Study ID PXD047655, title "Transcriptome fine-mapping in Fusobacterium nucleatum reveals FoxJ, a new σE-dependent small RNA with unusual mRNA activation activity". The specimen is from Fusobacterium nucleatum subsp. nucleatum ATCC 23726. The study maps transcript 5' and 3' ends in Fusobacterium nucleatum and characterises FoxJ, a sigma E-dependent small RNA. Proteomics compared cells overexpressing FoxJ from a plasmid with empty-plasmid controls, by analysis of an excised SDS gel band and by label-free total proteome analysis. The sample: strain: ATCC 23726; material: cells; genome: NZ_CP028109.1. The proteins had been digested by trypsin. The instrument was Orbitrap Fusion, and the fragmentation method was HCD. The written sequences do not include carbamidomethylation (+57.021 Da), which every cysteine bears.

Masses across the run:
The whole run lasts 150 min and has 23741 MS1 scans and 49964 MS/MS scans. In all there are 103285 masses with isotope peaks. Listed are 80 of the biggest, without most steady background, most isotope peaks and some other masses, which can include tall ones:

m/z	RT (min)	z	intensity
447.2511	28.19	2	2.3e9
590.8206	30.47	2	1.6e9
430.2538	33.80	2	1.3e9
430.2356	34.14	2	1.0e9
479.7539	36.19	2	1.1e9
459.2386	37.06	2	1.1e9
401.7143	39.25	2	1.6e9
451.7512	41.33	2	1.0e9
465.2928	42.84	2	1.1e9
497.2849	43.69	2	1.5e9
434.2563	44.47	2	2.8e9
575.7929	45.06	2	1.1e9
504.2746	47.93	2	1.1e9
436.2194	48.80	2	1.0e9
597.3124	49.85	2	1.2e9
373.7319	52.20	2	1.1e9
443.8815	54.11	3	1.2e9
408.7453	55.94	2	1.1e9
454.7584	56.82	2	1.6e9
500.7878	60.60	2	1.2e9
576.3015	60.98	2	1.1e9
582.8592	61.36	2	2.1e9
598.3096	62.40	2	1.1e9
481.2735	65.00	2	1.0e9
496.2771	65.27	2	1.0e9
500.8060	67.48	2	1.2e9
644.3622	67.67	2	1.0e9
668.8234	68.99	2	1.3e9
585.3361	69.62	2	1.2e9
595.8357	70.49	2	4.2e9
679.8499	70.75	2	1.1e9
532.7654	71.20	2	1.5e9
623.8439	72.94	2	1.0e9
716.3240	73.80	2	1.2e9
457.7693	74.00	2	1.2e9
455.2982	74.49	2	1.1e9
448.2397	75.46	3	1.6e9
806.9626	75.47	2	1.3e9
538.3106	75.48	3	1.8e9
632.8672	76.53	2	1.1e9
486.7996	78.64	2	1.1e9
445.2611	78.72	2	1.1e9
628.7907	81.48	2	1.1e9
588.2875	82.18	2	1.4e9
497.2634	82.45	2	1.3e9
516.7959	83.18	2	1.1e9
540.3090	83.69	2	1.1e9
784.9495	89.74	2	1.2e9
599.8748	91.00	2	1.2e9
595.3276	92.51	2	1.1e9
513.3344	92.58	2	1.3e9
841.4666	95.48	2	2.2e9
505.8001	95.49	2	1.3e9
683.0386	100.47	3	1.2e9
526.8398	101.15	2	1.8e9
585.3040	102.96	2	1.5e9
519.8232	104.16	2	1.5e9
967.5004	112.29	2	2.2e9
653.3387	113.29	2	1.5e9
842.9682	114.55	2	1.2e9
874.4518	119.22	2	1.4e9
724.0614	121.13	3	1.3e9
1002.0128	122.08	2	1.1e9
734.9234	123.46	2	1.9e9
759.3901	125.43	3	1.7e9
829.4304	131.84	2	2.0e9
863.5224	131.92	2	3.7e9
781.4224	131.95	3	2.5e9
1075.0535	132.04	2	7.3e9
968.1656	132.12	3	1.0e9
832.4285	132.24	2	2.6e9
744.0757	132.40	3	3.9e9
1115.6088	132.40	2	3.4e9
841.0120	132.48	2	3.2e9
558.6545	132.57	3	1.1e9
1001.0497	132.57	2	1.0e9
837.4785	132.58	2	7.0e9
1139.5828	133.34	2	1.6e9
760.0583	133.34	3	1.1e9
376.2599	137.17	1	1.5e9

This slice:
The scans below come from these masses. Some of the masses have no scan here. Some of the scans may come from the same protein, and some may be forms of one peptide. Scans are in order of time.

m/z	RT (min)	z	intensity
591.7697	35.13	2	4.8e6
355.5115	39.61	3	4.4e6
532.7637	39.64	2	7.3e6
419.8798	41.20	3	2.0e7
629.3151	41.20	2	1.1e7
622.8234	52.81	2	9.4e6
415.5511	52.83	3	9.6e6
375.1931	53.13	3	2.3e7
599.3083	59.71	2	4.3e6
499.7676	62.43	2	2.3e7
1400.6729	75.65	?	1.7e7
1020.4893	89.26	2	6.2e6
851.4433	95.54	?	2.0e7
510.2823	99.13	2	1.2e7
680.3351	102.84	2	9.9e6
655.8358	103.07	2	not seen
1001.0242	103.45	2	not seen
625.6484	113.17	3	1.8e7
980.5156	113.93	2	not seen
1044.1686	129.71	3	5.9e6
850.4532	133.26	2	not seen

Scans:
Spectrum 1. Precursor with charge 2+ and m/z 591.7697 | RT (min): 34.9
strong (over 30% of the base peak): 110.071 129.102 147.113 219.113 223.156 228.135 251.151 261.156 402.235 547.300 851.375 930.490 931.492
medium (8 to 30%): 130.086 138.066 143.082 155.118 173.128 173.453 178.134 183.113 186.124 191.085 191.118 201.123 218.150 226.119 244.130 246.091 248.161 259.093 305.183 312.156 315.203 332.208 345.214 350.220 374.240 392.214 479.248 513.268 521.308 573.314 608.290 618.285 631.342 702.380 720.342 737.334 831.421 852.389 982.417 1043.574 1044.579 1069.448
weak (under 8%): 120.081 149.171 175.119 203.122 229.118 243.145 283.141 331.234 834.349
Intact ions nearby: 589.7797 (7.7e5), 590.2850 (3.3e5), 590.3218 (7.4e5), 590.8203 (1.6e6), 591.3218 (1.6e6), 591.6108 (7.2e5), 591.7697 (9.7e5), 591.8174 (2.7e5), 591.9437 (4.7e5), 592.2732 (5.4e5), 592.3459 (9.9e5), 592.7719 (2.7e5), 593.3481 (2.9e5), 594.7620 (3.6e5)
Matched peaks: 129.102 -> y(1)-H2O+ | 130.086 -> y(1)-NH3+ | 147.113 -> y(1)+ | 173.128 -> a(2)+ | 183.113 -> b(2)-H2O+ | 201.123 -> b(2)+ | 248.161 -> y(2)+ | 305.183 -> y(3)+ | 392.214 -> y(4)+ | 479.248 -> y(5)+ | 608.290 -> y(6)+ | 737.334 -> y(7)+ | 834.349 -> y(8)-NH3+ | 851.375 -> y(8)+ | 982.417 -> y(9)+ | 1069.448 -> y(10)+
Best candidate: ISMNEESSGTK [99%]
Protein: ATPase AAA-type core domain-containing protein (HMPREF0397_1131, D5RD46)

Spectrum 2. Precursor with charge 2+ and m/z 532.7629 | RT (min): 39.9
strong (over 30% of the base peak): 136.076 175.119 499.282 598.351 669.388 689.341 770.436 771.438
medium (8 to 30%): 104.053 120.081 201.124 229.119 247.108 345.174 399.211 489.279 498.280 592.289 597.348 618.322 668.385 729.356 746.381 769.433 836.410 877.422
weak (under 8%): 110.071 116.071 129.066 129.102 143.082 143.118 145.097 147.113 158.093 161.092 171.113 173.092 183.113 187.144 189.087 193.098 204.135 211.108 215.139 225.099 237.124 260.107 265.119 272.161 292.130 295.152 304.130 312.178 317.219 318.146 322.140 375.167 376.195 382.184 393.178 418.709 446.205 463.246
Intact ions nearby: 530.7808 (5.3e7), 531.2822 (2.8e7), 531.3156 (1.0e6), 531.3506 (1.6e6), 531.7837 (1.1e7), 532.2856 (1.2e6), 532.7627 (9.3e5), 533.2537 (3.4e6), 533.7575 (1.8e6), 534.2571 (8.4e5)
Matched peaks: 120.081 -> Imm-F | 158.093 -> y(1)-NH3+ | 175.119 -> y(1)+ | 201.124 -> a(2)+ | 211.108 -> b(2)-H2O+ | 229.119 -> b(2)+ | 345.174 -> y(5)++ | 418.709 -> y(6)++ | 463.246 -> y(3)+ | 592.289 -> y(4)+ | 689.341 -> y(5)+ | 836.410 -> y(6)+
Best candidate: EVFPECKR [99%]
Protein: Radical SAM domain protein (HMPREF0397_0692, D5RBV7)
Probable co-eluting peptide: STMQELNSR/2 at m/z 533.25, with 189.087 -> b(2)+ | 376.195 -> y(3)+ | 489.279 -> y(4)+ | 618.322 -> y(5)+ | 746.381 -> y(6)+ | 877.422 -> y(7)+

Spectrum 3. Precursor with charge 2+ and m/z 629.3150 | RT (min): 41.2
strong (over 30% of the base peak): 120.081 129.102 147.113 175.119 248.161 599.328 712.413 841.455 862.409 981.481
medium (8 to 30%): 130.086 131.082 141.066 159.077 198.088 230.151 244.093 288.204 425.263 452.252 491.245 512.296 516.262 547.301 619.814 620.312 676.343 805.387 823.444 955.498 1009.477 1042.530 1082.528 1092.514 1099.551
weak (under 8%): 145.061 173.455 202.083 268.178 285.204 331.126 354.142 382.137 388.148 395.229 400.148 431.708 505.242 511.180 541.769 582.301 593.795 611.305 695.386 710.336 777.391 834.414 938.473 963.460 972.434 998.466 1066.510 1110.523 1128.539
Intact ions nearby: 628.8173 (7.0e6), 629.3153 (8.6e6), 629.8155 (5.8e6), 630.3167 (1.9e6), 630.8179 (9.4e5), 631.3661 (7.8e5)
Matched peaks: 131.082 -> a(2)+ | 141.066 -> b(2)-H2O+ | 145.061 -> int. SG | 159.077 -> b(2)+ | 175.119 -> y(1)+ | 198.088 -> b(3)-H2O+ | 202.083 -> int. SN | 244.093 -> int. NE | 288.204 -> y(2)+ | 331.126 -> int. SNE | 388.148 -> int. GSNE | 400.148 -> b(5)-NH3+ | 425.263 -> y(3)+ | 512.296 -> y(4)+ | 541.769 -> y(10)-NH3++ | 582.301 -> y(5)-NH3+ | 593.795 -> y(11)++ | 599.328 -> y(5)+ | 620.312 -> parent-H2O++ | 695.386 -> y(6)-NH3+ | 712.413 -> y(6)+ | 823.444 -> y(7)-H2O+ | 841.455 -> y(7)+ | 938.473 -> y(8)-NH3+ | 955.498 -> y(8)+ | 1042.530 -> y(9)+ | 1082.528 -> y(10)-NH3+ | 1099.551 -> y(10)+
Best candidate: ASGSNELSSHIR [99%]
Protein: ATPase AAA-type core domain-containing protein (HMPREF0397_1131, D5RD46)
Probable co-eluting peptide: KRFDEEGFTK/2 at m/z 628.82, with 147.113 -> y(1)+ | 248.161 -> y(2)+ | 285.204 -> b(2)+ | 395.229 -> y(3)+ | 452.252 -> y(4)+ | 547.301 -> b(4)+ | 676.343 -> b(5)+ | 710.336 -> y(6)+ | 805.387 -> b(6)+ | 862.409 -> b(7)+ | 972.434 -> y(8)+ | 1009.477 -> b(8)+ | 1110.523 -> b(9)+ | 1128.539 -> y(9)+

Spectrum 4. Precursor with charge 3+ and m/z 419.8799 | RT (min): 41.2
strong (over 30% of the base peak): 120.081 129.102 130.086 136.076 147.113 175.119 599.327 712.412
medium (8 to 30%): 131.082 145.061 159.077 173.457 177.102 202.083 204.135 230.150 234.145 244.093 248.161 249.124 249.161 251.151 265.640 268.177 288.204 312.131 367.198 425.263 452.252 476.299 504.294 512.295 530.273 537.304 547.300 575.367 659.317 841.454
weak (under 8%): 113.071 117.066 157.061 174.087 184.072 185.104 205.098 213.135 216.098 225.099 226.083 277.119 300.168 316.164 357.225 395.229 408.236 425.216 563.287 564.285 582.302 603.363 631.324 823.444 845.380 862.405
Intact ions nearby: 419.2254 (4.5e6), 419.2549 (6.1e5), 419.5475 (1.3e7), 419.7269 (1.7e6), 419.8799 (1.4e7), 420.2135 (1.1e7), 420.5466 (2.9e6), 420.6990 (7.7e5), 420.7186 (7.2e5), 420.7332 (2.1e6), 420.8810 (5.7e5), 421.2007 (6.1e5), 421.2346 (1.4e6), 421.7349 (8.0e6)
Same neutral mass as scan 3, at another charge and at about the same time. Recurring here: scan 3's b(2)+, y(1)+, y(2)+, y(3)+, y(4)+, y(5)+, y(6)+ and y(7)+.
Matched peaks: 131.082 -> a(2)+ | 159.077 -> b(2)+ | 175.119 -> y(1)+ | 213.135 -> y(3)++ | 216.098 -> b(3)+ | 288.204 -> y(2)+ | 300.168 -> y(5)++ | 312.131 -> int. SSH | 408.236 -> y(3)-NH3+ | 425.216 -> int. LSSH | 425.263 -> y(3)+ | 512.295 -> y(4)+ | 582.302 -> y(5)-NH3+ | 599.327 -> y(5)+ | 712.412 -> y(6)+ | 823.444 -> y(7)-H2O+ | 841.454 -> y(7)+
Best candidate: ASGSNELSSHIR [99%]
Protein: ATPase AAA-type core domain-containing protein (HMPREF0397_1131, D5RD46)
Probable co-eluting peptide: KRFDEEGFTK/3 at m/z 419.55, with 147.113 -> y(1)+ | 248.161 -> y(2)+ | 395.229 -> y(3)+ | 452.252 -> y(4)+ | 547.300 -> b(4)+ | 862.405 -> b(7)+

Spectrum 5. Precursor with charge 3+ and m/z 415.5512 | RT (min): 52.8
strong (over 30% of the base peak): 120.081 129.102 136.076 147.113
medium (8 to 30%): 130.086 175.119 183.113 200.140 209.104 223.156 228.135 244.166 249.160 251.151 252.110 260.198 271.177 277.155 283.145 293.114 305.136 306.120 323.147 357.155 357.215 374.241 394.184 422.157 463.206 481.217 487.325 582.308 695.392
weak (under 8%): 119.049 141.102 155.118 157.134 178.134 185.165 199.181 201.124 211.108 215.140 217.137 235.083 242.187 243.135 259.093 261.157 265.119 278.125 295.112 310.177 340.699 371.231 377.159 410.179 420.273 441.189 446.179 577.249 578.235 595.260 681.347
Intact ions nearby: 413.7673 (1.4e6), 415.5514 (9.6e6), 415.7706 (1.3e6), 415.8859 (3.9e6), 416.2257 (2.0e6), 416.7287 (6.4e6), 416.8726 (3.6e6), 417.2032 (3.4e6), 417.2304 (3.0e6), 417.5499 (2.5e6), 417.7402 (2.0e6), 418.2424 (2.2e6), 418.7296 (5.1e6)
Matched peaks: 129.102 -> y(1)-H2O+ | 130.086 -> y(1)-NH3+ | 136.076 -> Imm-Y | 147.113 -> y(1)+ | 200.140 -> int. LN-CO | 209.104 -> int. HA | 228.135 -> int. LN | 242.187 -> y(2)-H2O+ | 244.166 -> y(4)++ | 249.160 -> int. YL-CO | 252.110 -> int. NH | 260.198 -> y(2)+ | 277.155 -> int. YL | 305.136 -> b(3)-H2O+ | 306.120 -> b(3)-NH3+ | 323.147 -> b(3)+ | 357.215 -> y(3)-NH3+ | 374.241 -> y(3)+ | 377.159 -> b(4)-NH3+ | 394.184 -> b(4)+ | 410.179 -> int. NHAS | 463.206 -> b(5)-H2O+ | 481.217 -> b(5)+ | 487.325 -> y(4)+ | 577.249 -> b(6)-H2O+ | 578.235 -> b(6)-NH3+ | 595.260 -> b(6)+
Best candidate: ANHASNYLNLK [99%]
Protein: Radical SAM domain protein (HMPREF0397_0692, D5RBV7)

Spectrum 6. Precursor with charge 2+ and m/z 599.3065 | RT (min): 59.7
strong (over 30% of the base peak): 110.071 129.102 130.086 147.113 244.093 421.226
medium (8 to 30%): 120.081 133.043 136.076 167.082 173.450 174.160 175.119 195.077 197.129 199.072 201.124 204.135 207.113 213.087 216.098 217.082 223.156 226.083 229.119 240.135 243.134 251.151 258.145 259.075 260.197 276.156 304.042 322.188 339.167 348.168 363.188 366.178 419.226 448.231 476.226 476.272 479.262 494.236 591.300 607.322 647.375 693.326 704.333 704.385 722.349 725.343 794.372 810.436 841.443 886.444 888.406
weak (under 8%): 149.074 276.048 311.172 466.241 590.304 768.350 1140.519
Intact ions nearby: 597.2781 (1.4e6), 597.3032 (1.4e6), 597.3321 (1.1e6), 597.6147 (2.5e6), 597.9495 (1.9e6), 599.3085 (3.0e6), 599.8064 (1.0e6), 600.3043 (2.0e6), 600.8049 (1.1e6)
Matched peaks: 110.071 -> Imm-H | 129.102 -> y(1)-H2O+ | 130.086 -> y(1)-NH3+ | 147.113 -> y(1)+ | 199.072 -> int. SE-H2O | 201.124 -> int. IS | 216.098 -> a(2)+ | 217.082 -> int. SE | 223.156 -> int. IH-CO | 226.083 -> b(2)-H2O+ | 229.119 -> int. ID | 244.093 -> b(2)+ | 251.151 -> int. IH | 258.145 -> y(2)-H2O+ | 276.156 -> y(2)+ | 339.167 -> b(3)-H2O+ | 363.188 -> y(3)+ | 366.178 -> int. HID | 421.226 -> y(7)++ | 466.241 -> a(4)+ | 476.226 -> b(4)-H2O+ | 476.272 -> y(4)+ | 479.262 -> int. IHID | 494.236 -> b(4)+ | 590.304 -> parent-H2O++ | 591.300 -> y(5)+ | 607.322 -> b(5)+ | 704.333 -> b(6)-H2O+ | 704.385 -> y(6)+ | 722.349 -> b(6)+ | 841.443 -> y(7)+
Best candidate: ENIHIDISEK [90%]
Protein: Nucleotidyl transferase AbiEii/AbiGii toxin family protein (HMPREF0397_2124, D5RFY9)

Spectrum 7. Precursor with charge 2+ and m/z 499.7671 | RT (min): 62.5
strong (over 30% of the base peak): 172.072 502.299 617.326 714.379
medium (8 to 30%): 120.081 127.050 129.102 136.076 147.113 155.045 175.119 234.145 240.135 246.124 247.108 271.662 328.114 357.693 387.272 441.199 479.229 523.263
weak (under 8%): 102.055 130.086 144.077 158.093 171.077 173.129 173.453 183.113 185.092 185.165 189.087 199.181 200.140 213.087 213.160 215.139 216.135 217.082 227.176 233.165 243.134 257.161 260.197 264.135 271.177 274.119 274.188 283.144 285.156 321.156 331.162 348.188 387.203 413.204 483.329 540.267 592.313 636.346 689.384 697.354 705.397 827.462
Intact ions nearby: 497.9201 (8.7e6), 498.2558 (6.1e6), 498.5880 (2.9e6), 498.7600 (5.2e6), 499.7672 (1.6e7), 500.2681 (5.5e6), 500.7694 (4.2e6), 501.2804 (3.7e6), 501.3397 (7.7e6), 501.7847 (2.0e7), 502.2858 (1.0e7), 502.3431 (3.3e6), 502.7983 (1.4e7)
Matched peaks: 144.077 -> a(2)+ | 155.045 -> b(2)-NH3+ | 158.093 -> y(1)-NH3+ | 172.072 -> b(2)+ | 175.119 -> y(1)+ | 185.092 -> int. PD-CO | 185.165 -> int. IV-CO | 213.087 -> int. PD | 213.160 -> int. IV | 257.161 -> a(3)+ | 274.188 -> y(2)+ | 285.156 -> b(3)+ | 328.114 -> int. PDD | 357.693 -> y(6)++ | 387.272 -> y(3)+ | 441.199 -> int. LPDD | 479.229 -> b(5)-H2O+ | 502.299 -> y(4)+ | 540.267 -> int. PDDIV | 617.326 -> y(5)+ | 697.354 -> y(6)-NH3+ | 714.379 -> y(6)+ | 827.462 -> y(7)+
Best candidate: GNLPDDIVR [99%]
Protein: Radical SAM domain protein (HMPREF0397_0692, D5RBV7)

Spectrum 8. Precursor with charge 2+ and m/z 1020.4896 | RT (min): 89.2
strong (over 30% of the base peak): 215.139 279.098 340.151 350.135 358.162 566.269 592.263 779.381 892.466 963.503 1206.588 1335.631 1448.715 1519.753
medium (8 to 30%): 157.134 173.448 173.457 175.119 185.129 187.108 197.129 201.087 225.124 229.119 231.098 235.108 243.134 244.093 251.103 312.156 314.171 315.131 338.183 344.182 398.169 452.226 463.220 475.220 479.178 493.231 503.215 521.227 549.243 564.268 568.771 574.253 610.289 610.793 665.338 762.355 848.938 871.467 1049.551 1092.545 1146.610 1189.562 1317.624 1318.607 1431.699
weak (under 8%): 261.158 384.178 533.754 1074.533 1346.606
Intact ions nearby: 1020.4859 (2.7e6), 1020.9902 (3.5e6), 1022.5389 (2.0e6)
Matched peaks: 157.134 -> int. AI-CO | 175.119 -> y(1)+ | 185.129 -> int. AI | 201.087 -> int. EA | 215.139 -> a(2)+ | 225.124 -> b(2)-H2O+ | 229.119 -> int. ID | 235.108 -> int. YA | 243.134 -> b(2)+ | 244.093 -> int. EN | 251.103 -> int. DY-CO | 279.098 -> int. DY | 314.171 -> int. AIE | 315.131 -> int. NEA | 338.183 -> y(2)+ | 340.151 -> b(3)-H2O+ | 350.135 -> int. DYA | 358.162 -> b(3)+ | 452.226 -> y(3)+ | 463.220 -> int. IDYA | 493.231 -> a(4)+ | 503.215 -> b(4)-H2O+ | 521.227 -> b(4)+ | 549.243 -> y(4)-NH3+ | 564.268 -> a(5)+ | 566.269 -> y(4)+ | 574.253 -> b(5)-H2O+ | 592.263 -> b(5)+ | 665.338 -> y(5)+ | 762.355 -> y(6)-NH3+ | 779.381 -> y(6)+ | 892.466 -> y(7)+ | 963.503 -> y(8)+ | 1074.533 -> y(9)-H2O+ | 1092.545 -> y(9)+ | 1189.562 -> y(10)-NH3+ | 1206.588 -> y(10)+ | 1317.624 -> y(11)-H2O+ | 1318.607 -> y(11)-NH3+ | 1335.631 -> y(11)+ | 1431.699 -> y(12)-NH3+ | 1448.715 -> y(12)+ | 1519.753 -> y(13)+
Best candidate: EIDYAIENEAINVNNYR [99%]
Protein: Radical SAM domain protein (HMPREF0397_0692, D5RBV7)

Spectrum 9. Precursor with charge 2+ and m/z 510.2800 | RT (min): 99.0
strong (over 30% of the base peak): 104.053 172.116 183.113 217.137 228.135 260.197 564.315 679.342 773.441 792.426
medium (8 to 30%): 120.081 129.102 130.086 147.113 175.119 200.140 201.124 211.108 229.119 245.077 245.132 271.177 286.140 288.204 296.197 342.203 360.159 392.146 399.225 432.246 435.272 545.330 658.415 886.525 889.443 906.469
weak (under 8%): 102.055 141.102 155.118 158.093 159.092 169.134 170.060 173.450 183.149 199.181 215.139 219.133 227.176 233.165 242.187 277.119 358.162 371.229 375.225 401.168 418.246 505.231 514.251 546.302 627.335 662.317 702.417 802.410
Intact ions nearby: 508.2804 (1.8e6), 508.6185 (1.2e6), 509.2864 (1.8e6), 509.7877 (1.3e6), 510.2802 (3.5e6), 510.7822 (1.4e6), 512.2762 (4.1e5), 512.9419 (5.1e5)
Matched peaks: 102.055 -> Imm-E | 120.081 -> Imm-F | 158.093 -> y(1)-NH3+ | 175.119 -> y(1)+ | 200.140 -> a(2)+ | 211.108 -> b(2)-NH3+ | 228.135 -> b(2)+ | 271.177 -> y(2)-NH3+ | 288.204 -> y(2)+ | 358.162 -> int. IDE | 392.146 -> int. DEF | 418.246 -> y(3)-NH3+ | 435.272 -> y(3)+ | 505.231 -> int. IDEF | 546.302 -> y(4)-H2O+ | 564.315 -> y(4)+ | 662.317 -> y(5)-NH3+ | 679.342 -> y(5)+ | 792.426 -> y(6)+ | 889.443 -> y(7)-NH3+ | 906.469 -> y(7)+
Best candidate: LNIDEFIR [99%]
Protein: ATPase AAA-type core domain-containing protein (HMPREF0397_1131, D5RD46)
Probable co-eluting peptide: MLDIIGDLK/2 at m/z 509.29, with 147.113 -> y(1)+ | 245.132 -> b(2)+ | 260.197 -> y(2)+ | 360.159 -> b(3)+ | 375.225 -> y(3)+ | 432.246 -> y(4)+ | 545.330 -> y(5)+ | 658.415 -> y(6)+ | 773.441 -> y(7)+ | 886.525 -> y(8)+

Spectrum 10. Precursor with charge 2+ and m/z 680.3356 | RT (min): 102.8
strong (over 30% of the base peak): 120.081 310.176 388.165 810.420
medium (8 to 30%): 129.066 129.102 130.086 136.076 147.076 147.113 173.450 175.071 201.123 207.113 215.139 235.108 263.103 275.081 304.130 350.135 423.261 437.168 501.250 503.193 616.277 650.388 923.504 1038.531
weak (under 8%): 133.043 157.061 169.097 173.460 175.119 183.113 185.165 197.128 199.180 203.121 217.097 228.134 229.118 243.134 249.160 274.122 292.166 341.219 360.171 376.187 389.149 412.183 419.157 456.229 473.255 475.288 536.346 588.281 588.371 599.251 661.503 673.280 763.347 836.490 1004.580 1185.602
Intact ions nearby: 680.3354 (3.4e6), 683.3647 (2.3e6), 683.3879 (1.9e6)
Matched peaks: 120.081 -> Imm-F | 129.102 -> y(1)-H2O+ | 130.086 -> y(1)-NH3+ | 133.043 -> Imm-C(cam) | 136.076 -> Imm-Y | 147.076 -> a(2)+ | 147.113 -> y(1)+ | 157.061 -> b(2)-H2O+ | 175.071 -> b(2)+ | 201.123 -> int. DI-CO | 207.113 -> int. SF-CO | 217.097 -> int. SF-H2O | 228.134 -> int. NL | 229.118 -> int. DI | 235.108 -> int. SF | 263.103 -> int. FD | 274.122 -> int. IC | 275.081 -> int. CN | 292.166 -> y(2)-H2O+ | 304.130 -> b(3)-H2O+ | 310.176 -> y(2)+ | 341.219 -> int. NLI | 350.135 -> int. SFD | 376.187 -> int. FDI | 388.165 -> int. ICN | 389.149 -> int. DIC | 419.157 -> b(4)-H2O+ | 423.261 -> y(3)+ | 437.168 -> b(4)+ | 501.250 -> int. ICNL | 503.193 -> int. DICN | 536.346 -> y(4)+ | 650.388 -> y(5)+ | 810.420 -> y(6)+ | 923.504 -> y(7)+ | 1038.531 -> y(8)+ | 1185.602 -> y(9)+
Best candidate: SSFDICNLIYK [99%]
Protein: Nucleotidyl transferase AbiEii/AbiGii toxin family protein (HMPREF0397_2124, D5RFY9)

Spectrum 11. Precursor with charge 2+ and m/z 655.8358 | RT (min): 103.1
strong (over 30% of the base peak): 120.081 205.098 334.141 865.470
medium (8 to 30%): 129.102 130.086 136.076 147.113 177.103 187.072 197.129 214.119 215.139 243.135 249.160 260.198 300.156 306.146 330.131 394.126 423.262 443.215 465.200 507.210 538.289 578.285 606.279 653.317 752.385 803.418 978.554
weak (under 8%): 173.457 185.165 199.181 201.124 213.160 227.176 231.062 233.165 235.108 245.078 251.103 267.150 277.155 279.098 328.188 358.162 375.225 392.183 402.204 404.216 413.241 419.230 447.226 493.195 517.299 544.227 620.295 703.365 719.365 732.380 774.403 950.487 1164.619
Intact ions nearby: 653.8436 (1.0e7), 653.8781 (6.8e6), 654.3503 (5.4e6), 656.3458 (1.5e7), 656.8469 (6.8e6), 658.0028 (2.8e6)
Matched peaks: 120.081 -> Imm-F | 129.102 -> y(1)-H2O+ | 130.086 -> y(1)-NH3+ | 147.113 -> y(1)+ | 214.119 -> b(3)+ | 260.198 -> y(2)+ | 334.141 -> int. FAD | 358.162 -> int. DEL | 375.225 -> y(3)+ | 732.380 -> y(6)+ | 803.418 -> y(7)+ | 950.487 -> y(8)+
Best candidate: GGVFFADELDIK [99%]
Protein: ATPase AAA-type core domain-containing protein (HMPREF0397_1131, D5RD46)

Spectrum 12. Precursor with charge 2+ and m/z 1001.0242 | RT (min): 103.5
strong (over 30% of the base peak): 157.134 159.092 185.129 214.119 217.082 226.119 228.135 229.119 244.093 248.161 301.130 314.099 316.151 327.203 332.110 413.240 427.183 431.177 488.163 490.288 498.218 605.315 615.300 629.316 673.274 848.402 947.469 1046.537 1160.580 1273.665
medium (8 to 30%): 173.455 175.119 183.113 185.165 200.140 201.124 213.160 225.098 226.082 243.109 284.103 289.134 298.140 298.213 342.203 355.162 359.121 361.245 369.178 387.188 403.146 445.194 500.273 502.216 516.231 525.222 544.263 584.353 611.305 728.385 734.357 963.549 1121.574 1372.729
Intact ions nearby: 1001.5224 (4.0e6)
Matched peaks: 157.134 -> a(2)+ | 185.129 -> b(2)+ | 185.165 -> int. VL-CO | 200.140 -> int. LN-CO | 201.124 -> int. ID-CO | 213.160 -> int. VL | 214.119 -> int. NV | 217.082 -> int. SE | 226.082 -> int. NE-H2O | 228.135 -> int. LN | 229.119 -> int. ID | 244.093 -> int. NE | 248.161 -> y(2)+ | 298.140 -> int. IDS-H2O | 298.213 -> b(3)+ | 314.099 -> int. DSE-H2O | 316.151 -> int. IDS | 327.203 -> int. VLN | 332.110 -> int. DSE | 342.203 -> int. IID | 359.121 -> int. NED | 361.245 -> y(3)+ | 413.240 -> b(4)+ | 431.177 -> int. DSEV | 445.194 -> int. IDSE | 488.163 -> int. NEDE | 490.288 -> y(4)+ | 500.273 -> b(5)+ | 605.315 -> y(5)+ | 611.305 -> b(6)-H2O+ | 629.316 -> b(6)+ | 728.385 -> b(7)+ | 734.357 -> y(6)+ | 848.402 -> y(7)+ | 947.469 -> y(8)+ | 1046.537 -> y(9)+ | 1160.580 -> y(10)+ | 1273.665 -> y(11)+ | 1372.729 -> y(12)+
Best candidate: AIIDSEVLNVVNEDEITK [99%]
Protein: Nucleotidyl transferase AbiEii/AbiGii toxin family protein (HMPREF0397_2124, D5RFY9)

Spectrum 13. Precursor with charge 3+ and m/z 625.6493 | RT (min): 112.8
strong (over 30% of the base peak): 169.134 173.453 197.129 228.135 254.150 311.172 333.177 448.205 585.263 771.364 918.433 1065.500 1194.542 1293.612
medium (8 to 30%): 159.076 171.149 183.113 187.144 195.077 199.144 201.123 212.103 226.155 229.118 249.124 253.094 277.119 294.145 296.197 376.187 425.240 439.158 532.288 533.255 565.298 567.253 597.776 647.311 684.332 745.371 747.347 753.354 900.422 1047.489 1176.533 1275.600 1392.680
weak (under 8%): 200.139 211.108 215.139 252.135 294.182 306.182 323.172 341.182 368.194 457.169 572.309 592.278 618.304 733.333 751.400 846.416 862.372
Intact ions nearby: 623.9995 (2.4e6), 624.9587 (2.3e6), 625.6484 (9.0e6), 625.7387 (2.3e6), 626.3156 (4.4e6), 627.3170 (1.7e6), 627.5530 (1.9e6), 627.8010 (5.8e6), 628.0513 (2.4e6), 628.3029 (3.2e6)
Matched peaks: none
Best candidate: no reliable match

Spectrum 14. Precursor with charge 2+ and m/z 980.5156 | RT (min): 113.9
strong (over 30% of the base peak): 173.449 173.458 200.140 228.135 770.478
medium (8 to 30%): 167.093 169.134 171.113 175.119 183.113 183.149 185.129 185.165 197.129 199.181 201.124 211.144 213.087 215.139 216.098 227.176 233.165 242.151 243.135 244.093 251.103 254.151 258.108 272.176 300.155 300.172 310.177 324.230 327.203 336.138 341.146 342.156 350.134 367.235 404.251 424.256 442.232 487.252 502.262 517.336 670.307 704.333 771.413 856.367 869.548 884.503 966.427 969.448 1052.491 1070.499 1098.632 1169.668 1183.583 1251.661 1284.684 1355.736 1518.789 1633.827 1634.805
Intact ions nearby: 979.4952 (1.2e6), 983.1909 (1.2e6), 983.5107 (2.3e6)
Matched peaks: none
Best candidate: no confident match

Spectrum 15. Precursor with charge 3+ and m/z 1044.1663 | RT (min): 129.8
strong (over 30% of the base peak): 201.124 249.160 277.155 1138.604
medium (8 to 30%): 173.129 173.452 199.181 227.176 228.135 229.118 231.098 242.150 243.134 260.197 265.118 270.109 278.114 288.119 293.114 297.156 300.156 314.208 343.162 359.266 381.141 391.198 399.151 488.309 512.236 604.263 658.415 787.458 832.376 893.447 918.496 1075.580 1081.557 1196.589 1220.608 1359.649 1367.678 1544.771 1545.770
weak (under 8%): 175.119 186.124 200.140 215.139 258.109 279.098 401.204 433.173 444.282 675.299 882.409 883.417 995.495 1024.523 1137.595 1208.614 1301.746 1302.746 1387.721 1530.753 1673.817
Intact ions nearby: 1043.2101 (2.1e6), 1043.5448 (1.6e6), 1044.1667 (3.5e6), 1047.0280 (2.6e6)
Matched peaks: 249.160 -> a(2)+ | 260.197 -> y(2)+ | 270.109 -> int. EGT-H2O | 277.155 -> b(2)+ | 288.119 -> int. EGT | 300.156 -> int. EGI | 359.266 -> y(3)+ | 391.198 -> int. LYN | 401.204 -> int. GTEL | 488.309 -> y(4)+ | 658.415 -> y(6)+ | 675.299 -> b(6)-H2O+ | 787.458 -> y(7)+ | 918.496 -> y(8)+ | 1081.557 -> y(9)+ | 1196.589 -> b(10)+ | 1359.649 -> y(11)+ | 1544.771 -> y(13)+ | 1545.770 -> y(13)+ 13C
Best candidate: LYEGTELYNLM(ox)QDGKYDYMEGIEVLK [90%]
Protein: a variant or close relative of Radical SAM domain protein (HMPREF0397_0692, D5RBV7)

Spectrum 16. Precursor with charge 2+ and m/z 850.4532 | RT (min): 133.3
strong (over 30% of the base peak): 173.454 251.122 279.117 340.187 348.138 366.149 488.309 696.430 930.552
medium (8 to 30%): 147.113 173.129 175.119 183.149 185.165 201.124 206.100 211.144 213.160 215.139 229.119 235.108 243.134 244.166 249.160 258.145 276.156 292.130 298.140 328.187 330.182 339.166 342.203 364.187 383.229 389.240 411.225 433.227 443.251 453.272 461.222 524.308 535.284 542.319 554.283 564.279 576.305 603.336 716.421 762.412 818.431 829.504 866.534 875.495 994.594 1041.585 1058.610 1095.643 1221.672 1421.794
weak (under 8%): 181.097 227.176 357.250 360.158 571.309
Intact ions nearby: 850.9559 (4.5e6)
Matched peaks: 147.113 -> y(1)+ | 173.129 -> int. SL-CO | 201.124 -> int. SL | 215.139 -> int. TL | 227.176 -> int. LL | 229.119 -> int. LD | 235.108 -> int. FS | 243.134 -> int. LE | 251.122 -> a(2)+ | 258.145 -> y(2)-H2O+ | 276.156 -> y(2)+ | 279.117 -> b(2)+ | 292.130 -> int. YQ | 328.187 -> int. LDV | 348.138 -> b(3)-H2O+ | 364.187 -> int. SLY | 366.149 -> b(3)+ | 389.240 -> y(3)+ | 443.251 -> int. TLLD | 461.222 -> b(4)-H2O+ | 488.309 -> y(4)+ | 603.336 -> y(5)+ | 716.421 -> y(6)+ | 829.504 -> y(7)+ | 930.552 -> y(8)+ | 1041.585 -> y(9)-NH3+ | 1058.610 -> y(9)+ | 1221.672 -> y(10)+ | 1421.794 -> y(12)+
Best candidate: MFSLYQTLLDVLEK [99%]
Protein: ATPase AAA-type core domain-containing protein (HMPREF0397_1131, D5RD46)
Probable co-eluting peptide: IVEYALEAGANIIVTGAGLPLELPK/3 at m/z 851.15, with 213.160 -> b(2)+ | 244.166 -> y(2)+ | 342.203 -> b(3)+ | 357.250 -> y(3)+ | 576.305 -> b(5)+ | 696.430 -> y(6)+ | 818.431 -> b(7)+ | 866.534 -> y(8)+ | 994.594 -> y(10)+ | 1095.643 -> y(11)+

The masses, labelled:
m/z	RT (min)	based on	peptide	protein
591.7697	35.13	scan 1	ISMNEESSGTK	ATPase AAA-type core domain-containing protein (D5RD46)
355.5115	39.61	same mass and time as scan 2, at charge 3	EVFPECKR	Radical SAM domain protein (D5RBV7)
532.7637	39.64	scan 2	EVFPECKR	Radical SAM domain protein (D5RBV7)
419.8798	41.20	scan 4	ASGSNELSSHIR	ATPase AAA-type core domain-containing protein (D5RD46)
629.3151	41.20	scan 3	ASGSNELSSHIR	ATPase AAA-type core domain-containing protein (D5RD46)
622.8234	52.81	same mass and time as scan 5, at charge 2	ANHASNYLNLK	Radical SAM domain protein (D5RBV7)
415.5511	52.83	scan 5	ANHASNYLNLK	Radical SAM domain protein (D5RBV7)
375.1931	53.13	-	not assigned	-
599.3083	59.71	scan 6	ENIHIDISEK	Nucleotidyl transferase AbiEii/AbiGii toxin family protein (D5RFY9)
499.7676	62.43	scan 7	GNLPDDIVR	Radical SAM domain protein (D5RBV7)
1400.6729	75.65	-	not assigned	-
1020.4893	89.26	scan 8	EIDYAIENEAINVNNYR	Radical SAM domain protein (D5RBV7)
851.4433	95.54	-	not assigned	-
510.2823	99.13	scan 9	LNIDEFIR	ATPase AAA-type core domain-containing protein (D5RD46)
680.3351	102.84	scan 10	SSFDICNLIYK	Nucleotidyl transferase AbiEii/AbiGii toxin family protein (D5RFY9)
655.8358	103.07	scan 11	GGVFFADELDIK	ATPase AAA-type core domain-containing protein (D5RD46)
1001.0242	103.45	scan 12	AIIDSEVLNVVNEDEITK	Nucleotidyl transferase AbiEii/AbiGii toxin family protein (D5RFY9)
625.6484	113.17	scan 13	not assigned	-
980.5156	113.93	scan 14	not assigned	-
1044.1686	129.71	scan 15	LYEGTELYNLM(ox)QDGKYDYMEGIEVLK	a variant or close relative of Radical SAM domain protein (D5RBV7)
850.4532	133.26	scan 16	MFSLYQTLLDVLEK	ATPase AAA-type core domain-containing protein (D5RD46)

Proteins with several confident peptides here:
- Scans 1, 3, 4, 9, 11 and 16: 5 peptides of ATPase AAA-type core domain-containing protein (HMPREF0397_1131, D5RD46). These scans cover residues 23-34, 190-197, 284-294 and 296-321 of its 420 residues.
- Scans 2, 5, 7, 8 and 15: 5 peptides of Radical SAM domain protein (HMPREF0397_0692, D5RBV7) or of its close relatives.
- Scans 6, 10 and 12: 3 peptides of Nucleotidyl transferase AbiEii/AbiGii toxin family protein (HMPREF0397_2124, D5RFY9). These scans cover residues 96-113 and 244-264 of its 323 residues.